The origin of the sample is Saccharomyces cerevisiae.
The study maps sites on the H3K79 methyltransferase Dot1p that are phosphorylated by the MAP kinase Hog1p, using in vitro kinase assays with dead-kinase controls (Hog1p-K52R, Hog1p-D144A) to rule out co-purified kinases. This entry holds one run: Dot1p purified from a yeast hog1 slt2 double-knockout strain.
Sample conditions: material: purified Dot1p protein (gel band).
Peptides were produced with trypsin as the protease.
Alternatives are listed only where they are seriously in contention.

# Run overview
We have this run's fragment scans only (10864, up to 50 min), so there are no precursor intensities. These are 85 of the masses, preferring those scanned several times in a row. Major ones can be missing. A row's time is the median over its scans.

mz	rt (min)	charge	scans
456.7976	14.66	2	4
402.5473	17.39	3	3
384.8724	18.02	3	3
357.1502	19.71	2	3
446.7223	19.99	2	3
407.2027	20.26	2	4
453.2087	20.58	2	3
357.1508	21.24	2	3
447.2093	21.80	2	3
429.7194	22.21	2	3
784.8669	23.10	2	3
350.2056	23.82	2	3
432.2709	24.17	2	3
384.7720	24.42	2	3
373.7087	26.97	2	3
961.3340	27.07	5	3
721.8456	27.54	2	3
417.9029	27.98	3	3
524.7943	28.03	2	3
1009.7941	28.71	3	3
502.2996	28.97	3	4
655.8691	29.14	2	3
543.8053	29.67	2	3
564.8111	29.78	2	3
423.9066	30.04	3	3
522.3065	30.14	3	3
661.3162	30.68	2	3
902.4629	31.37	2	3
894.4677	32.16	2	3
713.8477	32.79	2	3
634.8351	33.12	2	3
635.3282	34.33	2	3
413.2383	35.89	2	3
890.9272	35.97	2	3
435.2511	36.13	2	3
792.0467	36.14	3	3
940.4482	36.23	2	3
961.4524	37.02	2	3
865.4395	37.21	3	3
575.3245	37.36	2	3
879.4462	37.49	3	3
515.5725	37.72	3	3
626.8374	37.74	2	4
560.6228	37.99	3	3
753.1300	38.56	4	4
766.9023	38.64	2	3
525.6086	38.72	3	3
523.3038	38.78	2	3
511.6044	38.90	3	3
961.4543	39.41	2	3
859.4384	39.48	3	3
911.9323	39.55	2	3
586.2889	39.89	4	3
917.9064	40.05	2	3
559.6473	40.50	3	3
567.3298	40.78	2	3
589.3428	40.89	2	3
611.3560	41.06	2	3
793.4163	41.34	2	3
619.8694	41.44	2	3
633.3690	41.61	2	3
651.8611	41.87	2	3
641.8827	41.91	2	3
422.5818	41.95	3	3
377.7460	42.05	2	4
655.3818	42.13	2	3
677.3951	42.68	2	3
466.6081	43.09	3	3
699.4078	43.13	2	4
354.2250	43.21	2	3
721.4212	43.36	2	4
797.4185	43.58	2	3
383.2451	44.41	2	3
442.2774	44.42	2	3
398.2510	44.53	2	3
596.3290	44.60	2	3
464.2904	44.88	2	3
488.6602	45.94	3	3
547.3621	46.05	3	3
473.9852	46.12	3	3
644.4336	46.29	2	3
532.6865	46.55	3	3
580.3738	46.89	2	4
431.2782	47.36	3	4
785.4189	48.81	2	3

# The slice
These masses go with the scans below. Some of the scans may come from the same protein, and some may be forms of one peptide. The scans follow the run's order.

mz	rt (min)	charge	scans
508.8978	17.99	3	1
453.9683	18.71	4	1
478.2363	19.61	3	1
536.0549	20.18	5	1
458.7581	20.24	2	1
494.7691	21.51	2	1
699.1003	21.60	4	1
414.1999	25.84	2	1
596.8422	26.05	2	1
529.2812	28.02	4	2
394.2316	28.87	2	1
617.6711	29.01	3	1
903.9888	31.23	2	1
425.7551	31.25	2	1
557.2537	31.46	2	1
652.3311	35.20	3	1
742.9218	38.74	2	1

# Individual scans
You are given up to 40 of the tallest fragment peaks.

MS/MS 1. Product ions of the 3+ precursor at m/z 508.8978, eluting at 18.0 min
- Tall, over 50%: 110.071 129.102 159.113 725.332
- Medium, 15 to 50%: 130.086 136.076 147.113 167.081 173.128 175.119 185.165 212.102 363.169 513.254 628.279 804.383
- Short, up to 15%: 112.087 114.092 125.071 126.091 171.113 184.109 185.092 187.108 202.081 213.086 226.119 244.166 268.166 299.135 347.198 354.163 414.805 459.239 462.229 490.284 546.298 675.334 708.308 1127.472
Match: SVPNSNSNPDSNHR (0.90)
Peaks accounted for:
175.119: y(1)
513.254: y(4)
628.279: y(5)
725.332: y(6)
363.169: y(6)^2
1127.472: y(10)
187.108: b(2)
708.308: y(6)-17
354.163: y(6)-18^2
159.113: a(2)
184.109: internal PN-28
185.092: internal PD-28
202.081: internal NS
212.102: internal PN
213.086: internal PD
299.135: internal PNS
110.071: immonium H
112.087: immonium R-17

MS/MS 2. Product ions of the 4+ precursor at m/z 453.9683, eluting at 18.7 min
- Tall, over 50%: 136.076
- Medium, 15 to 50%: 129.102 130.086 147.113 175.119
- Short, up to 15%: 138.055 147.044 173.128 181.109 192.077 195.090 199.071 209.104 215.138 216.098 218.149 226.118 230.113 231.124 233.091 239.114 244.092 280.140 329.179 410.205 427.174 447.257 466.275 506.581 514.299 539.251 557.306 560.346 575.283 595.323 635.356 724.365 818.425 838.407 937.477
Match: YNEEKHGHEELTQAK (0.90)
Peaks accounted for:
147.113: y(1)
218.149: y(2)
447.257: y(4)
560.346: y(5)
818.425: y(7)
575.283: y(10)^2
129.102: y(1)-18
130.086: y(1)-17
329.179: y(3)-17
937.477: y(8)-18
215.138: internal LT
216.098: internal NE-28
230.113: internal TQ
244.092: internal NE
136.076: immonium Y

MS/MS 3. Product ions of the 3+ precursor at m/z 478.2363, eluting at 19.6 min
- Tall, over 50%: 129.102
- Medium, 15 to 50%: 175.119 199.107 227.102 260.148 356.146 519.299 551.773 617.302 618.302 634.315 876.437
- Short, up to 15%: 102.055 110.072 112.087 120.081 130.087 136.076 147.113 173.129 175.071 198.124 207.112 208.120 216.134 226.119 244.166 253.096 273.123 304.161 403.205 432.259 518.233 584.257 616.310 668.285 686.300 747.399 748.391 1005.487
Match: DSKPEELDSKER (0.99)
Peaks accounted for:
175.119: y(1)
304.161: y(2)
432.259: y(3)
260.148: y(4)^2
634.315: y(5)
747.399: y(6)
876.437: y(7)
1005.487: y(8)
551.773: y(9)^2
686.300: b(6)
208.120: y(3)-17^2
616.310: y(5)-18
668.285: b(6)-18
175.071: a(2)
356.146: internal PEE
584.257: internal PEELD
102.055: immonium E
112.087: immonium R-17

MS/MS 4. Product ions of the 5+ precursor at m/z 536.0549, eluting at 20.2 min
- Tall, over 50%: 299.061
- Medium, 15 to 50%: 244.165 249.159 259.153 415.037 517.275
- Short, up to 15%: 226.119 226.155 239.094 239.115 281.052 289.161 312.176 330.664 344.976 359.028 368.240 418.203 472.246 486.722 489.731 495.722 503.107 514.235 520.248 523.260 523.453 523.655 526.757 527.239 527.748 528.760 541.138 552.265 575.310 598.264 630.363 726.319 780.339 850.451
Match: GPRPHDSENIHEQHQM(+15.99)HLNVER (0.60)
Peaks accounted for:
517.275: y(4)
630.363: y(5)
330.664: b(6)^2
495.722: b(9)^2
552.265: b(10)^2
850.451: y(7)-64
486.722: b(9)-18^2

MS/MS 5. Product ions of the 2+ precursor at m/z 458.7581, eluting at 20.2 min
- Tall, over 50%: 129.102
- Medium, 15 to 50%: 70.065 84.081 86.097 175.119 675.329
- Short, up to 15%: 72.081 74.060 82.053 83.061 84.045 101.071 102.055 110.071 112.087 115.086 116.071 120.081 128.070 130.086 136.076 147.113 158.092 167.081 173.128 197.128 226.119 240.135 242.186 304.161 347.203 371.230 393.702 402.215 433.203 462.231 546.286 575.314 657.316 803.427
Match: LKEIEER (0.99)
Peaks accounted for:
175.119: y(1)
304.161: y(2)
433.203: y(3)
546.286: y(4)
675.329: y(5)
803.427: y(6)
402.215: y(6)^2
242.186: b(2)
371.230: b(3)
158.092: y(1)-17
657.316: y(5)-18
393.702: y(6)-17^2
84.045: immonium E-18
84.081: immonium K-17
86.097: immonium L/I
102.055: immonium E
112.087: immonium R-17

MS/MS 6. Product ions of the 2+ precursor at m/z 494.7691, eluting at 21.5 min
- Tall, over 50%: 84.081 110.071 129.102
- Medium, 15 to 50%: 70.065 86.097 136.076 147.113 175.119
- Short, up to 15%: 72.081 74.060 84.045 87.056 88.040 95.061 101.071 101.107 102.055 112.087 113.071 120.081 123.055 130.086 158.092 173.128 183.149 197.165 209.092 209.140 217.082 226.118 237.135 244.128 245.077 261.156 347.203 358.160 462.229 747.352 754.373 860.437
Match: KLDELENK (0.99)
Peaks accounted for:
147.113: y(1)
261.156: y(2)
747.352: y(6)
860.437: y(7)
129.102: y(1)-18
130.086: y(1)-17
244.128: y(2)-17
101.107: a(1)
84.045: immonium E-18
84.081: immonium K-17
86.097: immonium L/I
87.056: immonium N
88.040: immonium D
102.055: immonium E

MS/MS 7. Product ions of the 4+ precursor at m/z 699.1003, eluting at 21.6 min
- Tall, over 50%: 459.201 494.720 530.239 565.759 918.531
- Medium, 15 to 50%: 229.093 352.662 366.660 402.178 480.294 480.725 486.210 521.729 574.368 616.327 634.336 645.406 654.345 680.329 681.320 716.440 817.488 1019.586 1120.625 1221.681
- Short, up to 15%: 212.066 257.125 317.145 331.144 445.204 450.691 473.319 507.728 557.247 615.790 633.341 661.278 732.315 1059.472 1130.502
Match: GTNHNHAANAAAVNNNTTTTTAATGLKR via the M+1 peak (0.98)
Peaks accounted for:
473.319: y(4)
574.368: y(5)
645.406: y(6)
716.440: y(7)
817.488: y(8)
918.531: y(9)
1019.586: y(10)
1120.625: y(11)
1221.681: y(12)
661.278: b(6)
331.144: b(6)^2
732.315: b(7)
366.660: b(7)^2
402.178: b(8)^2
459.201: b(9)^2
494.720: b(10)^2
1059.472: b(11)
530.239: b(11)^2
1130.502: b(12)
565.759: b(12)^2
450.691: b(9)-17^2
486.210: b(10)-17^2
521.729: b(11)-17^2
557.247: b(12)-17^2
229.093: internal NN
257.125: internal AAN
317.145: internal NTT

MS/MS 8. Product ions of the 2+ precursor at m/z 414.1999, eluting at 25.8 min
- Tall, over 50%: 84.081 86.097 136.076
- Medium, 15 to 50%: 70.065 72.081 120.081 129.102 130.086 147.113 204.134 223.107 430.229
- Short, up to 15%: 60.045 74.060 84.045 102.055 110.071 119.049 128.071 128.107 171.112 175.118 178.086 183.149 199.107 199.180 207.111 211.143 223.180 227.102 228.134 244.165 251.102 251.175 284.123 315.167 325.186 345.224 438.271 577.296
Match: YSFPEGK (0.95)
Peaks accounted for:
147.113: y(1)
204.134: y(2)
430.229: y(4)
577.296: y(5)
251.102: b(2)
129.102: y(1)-18
130.086: y(1)-17
315.167: y(3)-18
223.107: a(2)
199.107: internal PE-28
227.102: internal PE
284.123: internal PEG
60.045: immonium S
70.065: immonium P
84.045: immonium E-18
84.081: immonium K-17
102.055: immonium E
120.081: immonium F
136.076: immonium Y

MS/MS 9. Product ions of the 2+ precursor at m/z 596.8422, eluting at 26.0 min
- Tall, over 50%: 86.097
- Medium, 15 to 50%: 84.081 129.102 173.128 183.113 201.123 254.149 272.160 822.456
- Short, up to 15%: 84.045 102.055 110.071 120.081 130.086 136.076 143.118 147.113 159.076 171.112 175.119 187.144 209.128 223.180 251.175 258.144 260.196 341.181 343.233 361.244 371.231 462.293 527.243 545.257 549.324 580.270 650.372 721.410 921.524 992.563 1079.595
Match: ISAVTATSTTIK (0.99)
Peaks accounted for:
147.113: y(1)
260.196: y(2)
361.244: y(3)
462.293: y(4)
549.324: y(5)
650.372: y(6)
721.410: y(7)
822.456: y(8)
921.524: y(9)
992.563: y(10)
1079.595: y(11)
201.123: b(2)
272.160: b(3)
371.231: b(4)
129.102: y(1)-18
130.086: y(1)-17
343.233: y(3)-18
183.113: b(2)-18
254.149: b(3)-18
173.128: a(2)
143.118: internal AV-28
159.076: internal SA
171.112: internal AV
258.144: internal SAV
84.081: immonium K-17
86.097: immonium L/I

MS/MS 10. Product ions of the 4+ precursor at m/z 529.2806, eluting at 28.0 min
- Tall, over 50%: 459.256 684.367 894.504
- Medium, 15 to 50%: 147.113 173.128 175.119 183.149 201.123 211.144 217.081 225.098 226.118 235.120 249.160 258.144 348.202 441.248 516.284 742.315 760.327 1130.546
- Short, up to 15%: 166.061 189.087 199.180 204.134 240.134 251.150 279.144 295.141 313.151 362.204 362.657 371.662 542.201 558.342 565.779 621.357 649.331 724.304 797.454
Match: ISHSM(+15.99)TSLPLHPLPQPSQK (0.99)
Peaks accounted for:
147.113: y(1)
362.204: y(3)
459.256: y(4)
684.367: y(6)
797.454: y(7)
894.504: y(8)
516.284: y(9)^2
621.357: y(11)^2
201.123: b(2)
760.327: b(7)
258.144: y(2)-17
441.248: y(4)-18
742.315: b(7)-18
371.662: b(7)-18^2
173.128: a(2)
183.149: internal LP-28
189.087: internal TS
211.144: internal LP
225.098: internal SH
226.118: internal PQ
235.120: internal HP
251.150: internal LH
295.141: internal QPS-18
313.151: internal QPS
348.202: internal PLH
558.342: internal PLHPL

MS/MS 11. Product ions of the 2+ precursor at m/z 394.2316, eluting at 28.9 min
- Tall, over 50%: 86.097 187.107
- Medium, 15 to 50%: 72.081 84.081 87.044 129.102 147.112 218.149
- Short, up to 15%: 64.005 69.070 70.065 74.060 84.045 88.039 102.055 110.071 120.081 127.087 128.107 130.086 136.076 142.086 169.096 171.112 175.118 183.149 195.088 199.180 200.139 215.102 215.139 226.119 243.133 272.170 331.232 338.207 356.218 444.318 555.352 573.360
Match: DVELLAK (0.99)
Peaks accounted for:
147.112: y(1)
218.149: y(2)
331.232: y(3)
444.318: y(4)
573.360: y(5)
215.102: b(2)
129.102: y(1)-18
130.086: y(1)-17
200.139: y(2)-18
555.352: y(5)-18
88.039: a(1)
187.107: a(2)
215.139: internal EL-28
243.133: internal EL
338.207: internal ELL-18
356.218: internal ELL
72.081: immonium V
84.045: immonium E-18
84.081: immonium K-17
86.097: immonium L/I
102.055: immonium E

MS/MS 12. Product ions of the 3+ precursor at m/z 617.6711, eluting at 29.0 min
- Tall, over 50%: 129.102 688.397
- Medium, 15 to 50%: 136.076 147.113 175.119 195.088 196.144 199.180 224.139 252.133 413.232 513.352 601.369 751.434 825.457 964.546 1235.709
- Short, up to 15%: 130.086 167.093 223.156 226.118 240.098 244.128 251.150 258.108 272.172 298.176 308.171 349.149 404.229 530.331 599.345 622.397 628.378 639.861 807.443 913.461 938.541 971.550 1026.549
Match: KTEQEPSLLHSAIIER (0.99)
Peaks accounted for:
175.119: y(1)
530.331: y(4)
601.369: y(5)
688.397: y(6)
825.457: y(7)
413.232: y(7)^2
938.541: y(8)
1235.709: y(11)
244.128: b(4)^2
913.461: b(8)
1026.549: b(9)
807.443: y(7)-18
404.229: y(7)-18^2
298.176: internal PSL

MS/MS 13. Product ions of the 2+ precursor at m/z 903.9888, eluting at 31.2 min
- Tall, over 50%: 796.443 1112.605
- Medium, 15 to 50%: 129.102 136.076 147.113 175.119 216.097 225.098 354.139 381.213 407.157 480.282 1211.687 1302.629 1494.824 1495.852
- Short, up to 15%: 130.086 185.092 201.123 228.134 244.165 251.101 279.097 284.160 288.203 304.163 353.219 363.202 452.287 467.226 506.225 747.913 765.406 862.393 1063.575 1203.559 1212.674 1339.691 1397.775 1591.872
Match: SQPPSVVPLHLTTSTSR (0.99)
Peaks accounted for:
175.119: y(1)
363.202: y(3)
765.406: y(7)
1112.605: y(10)
1211.687: y(11)
1397.775: y(13)
1494.824: y(14)
747.913: y(14)^2
1591.872: y(15)
796.443: y(15)^2
216.097: b(2)
185.092: internal PS
284.160: internal PSV
381.213: internal PPSV
480.282: internal PPSVV
Likely also present: DYQVVNNIEINSDER/2 at m/z 904.43, with b(2) 279.097, y(2) 304.163, b(3) 407.157, b(4) 506.225, y(7) 862.393, y(10) 1203.559, b(11) 1302.629

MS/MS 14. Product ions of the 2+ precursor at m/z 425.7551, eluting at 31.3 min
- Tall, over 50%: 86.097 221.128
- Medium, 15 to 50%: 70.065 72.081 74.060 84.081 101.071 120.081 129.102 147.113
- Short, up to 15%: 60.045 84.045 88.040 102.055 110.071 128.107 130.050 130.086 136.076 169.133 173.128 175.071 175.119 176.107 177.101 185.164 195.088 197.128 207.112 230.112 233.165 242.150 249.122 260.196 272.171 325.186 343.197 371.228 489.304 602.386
Match: TFLTQLK (0.60)
Peaks accounted for:
147.113: y(1)
260.196: y(2)
489.304: y(4)
602.386: y(5)
249.122: b(2)
129.102: y(1)-18
130.086: y(1)-17
371.228: y(3)-17
74.060: a(1)
221.128: a(2)
230.112: internal TQ
242.150: internal QL
325.186: internal LTQ-18
343.197: internal LTQ
84.045: immonium Q-17
84.081: immonium K-17
86.097: immonium L/I
101.071: immonium Q
120.081: immonium F

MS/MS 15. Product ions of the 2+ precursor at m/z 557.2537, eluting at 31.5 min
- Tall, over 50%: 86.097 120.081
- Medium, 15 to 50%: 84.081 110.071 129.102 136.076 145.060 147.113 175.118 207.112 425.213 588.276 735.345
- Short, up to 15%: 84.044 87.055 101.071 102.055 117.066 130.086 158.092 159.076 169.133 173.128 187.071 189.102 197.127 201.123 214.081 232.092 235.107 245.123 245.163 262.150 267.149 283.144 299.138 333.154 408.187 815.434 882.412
Match: SGSFFYYSR (0.99)
Peaks accounted for:
175.118: y(1)
262.150: y(2)
425.213: y(3)
588.276: y(4)
735.345: y(5)
882.412: y(6)
145.060: b(2)
232.092: b(3)
158.092: y(1)-17
245.123: y(2)-17
408.187: y(3)-17
214.081: b(3)-18
117.066: a(2)
207.112: internal SF-28
235.107: internal SF
120.081: immonium F
136.076: immonium Y

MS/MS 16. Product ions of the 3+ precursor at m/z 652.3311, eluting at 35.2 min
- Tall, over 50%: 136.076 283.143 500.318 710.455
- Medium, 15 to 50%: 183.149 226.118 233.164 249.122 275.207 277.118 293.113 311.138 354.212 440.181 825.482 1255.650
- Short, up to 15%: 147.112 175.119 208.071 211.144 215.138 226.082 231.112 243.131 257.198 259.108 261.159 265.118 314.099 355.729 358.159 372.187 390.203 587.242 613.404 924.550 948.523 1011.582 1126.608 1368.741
Match: FYEFIEDSVDPLPQKK (0.99)
Peaks accounted for:
147.112: y(1)
275.207: y(2)
500.318: y(4)
613.404: y(5)
710.455: y(6)
355.729: y(6)^2
825.482: y(7)
924.550: y(8)
1011.582: y(9)
1126.608: y(10)
1255.650: y(11)
1368.741: y(12)
311.138: b(2)
440.181: b(3)
257.198: y(2)-18
283.143: a(2)
183.149: internal PL-28
211.144: internal PL
215.138: internal IE-28
226.118: internal PQ
233.164: internal FI-28
243.131: internal IE
249.122: internal EF-28
259.108: internal EF-18
261.159: internal FI
265.118: internal YE-28
277.118: internal EF
293.113: internal YE
354.212: internal PQK
358.159: internal IED
390.203: internal EFI
136.076: immonium Y

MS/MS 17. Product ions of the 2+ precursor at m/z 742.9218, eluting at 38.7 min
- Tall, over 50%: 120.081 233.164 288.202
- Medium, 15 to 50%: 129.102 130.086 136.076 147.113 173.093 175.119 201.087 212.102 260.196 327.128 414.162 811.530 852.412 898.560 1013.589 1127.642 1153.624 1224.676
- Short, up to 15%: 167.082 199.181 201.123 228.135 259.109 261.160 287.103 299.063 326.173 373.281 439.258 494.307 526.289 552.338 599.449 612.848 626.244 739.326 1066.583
Match: FIPNDSPDLLILK (0.99)
Peaks accounted for:
147.113: y(1)
260.196: y(2)
373.281: y(3)
599.449: y(5)
811.530: y(7)
898.560: y(8)
1013.589: y(9)
1127.642: y(10)
1224.676: y(11)
612.848: y(11)^2
261.160: b(2)
129.102: y(1)-18
130.086: y(1)-17
233.164: a(2)
212.102: internal PN
326.173: internal PDL
327.128: internal PND
414.162: internal PNDS
439.258: internal PDLL
552.338: internal PDLLI
626.244: internal PNDSPD
120.081: immonium F

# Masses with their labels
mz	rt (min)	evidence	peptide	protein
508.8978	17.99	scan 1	SVPNSNSNPDSNHR	MSS4
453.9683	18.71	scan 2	YNEEKHGHEELTQAK	HSP104
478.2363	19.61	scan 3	DSKPEELDSKER	HSP104
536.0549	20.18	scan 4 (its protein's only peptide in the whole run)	GPRPHDSENIHEQHQM(+15.99)HLNVER (uncertain)	ARP5, if the peptide is right (rests on one peptide)
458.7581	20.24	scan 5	LKEIEER	HSP104
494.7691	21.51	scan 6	KLDELENK	HSP104
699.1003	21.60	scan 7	GTNHNHAANAAAVNNNTTTTTAATGLKR via the M+1 peak	MSS4
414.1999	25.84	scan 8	YSFPEGK	MSS4
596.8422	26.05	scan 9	ISAVTATSTTIK	MSS4
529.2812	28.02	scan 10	ISHSM(+15.99)TSLPLHPLPQPSQK	MSS4
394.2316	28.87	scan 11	DVELLAK	MSS4
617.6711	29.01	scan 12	KTEQEPSLLHSAIIER	MSS4
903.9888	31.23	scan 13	SQPPSVVPLHLTTSTSR	MSS4
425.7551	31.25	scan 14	TFLTQLK (uncertain)	MSS4, if the peptide is right
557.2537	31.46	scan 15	SGSFFYYSR	MSS4
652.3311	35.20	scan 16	FYEFIEDSVDPLPQKK	MSS4
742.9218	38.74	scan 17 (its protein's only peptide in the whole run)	FIPNDSPDLLILK	GDH2 (rests on one peptide)

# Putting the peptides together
- Scans 1, 7, 8, 9, 10, 11, 12, 13, 15 and 16: 10 peptides of Phosphatidylinositol 4-phosphate 5-kinase MSS4 (MSS4, P38994). These scans cover residues 6-38, 43-56, 149-155, 206-217, 266-284, 311-338, 481-489, 625-631 and 748-763 of its 779 residues. Scan 14 may belong here too.
- Scans 2, 3, 5 and 6: 4 peptides of Heat shock protein 104 (HSP104, P31539). These scans cover residues 408-419, 466-480, 482-489 and 788-794 of its 908 residues.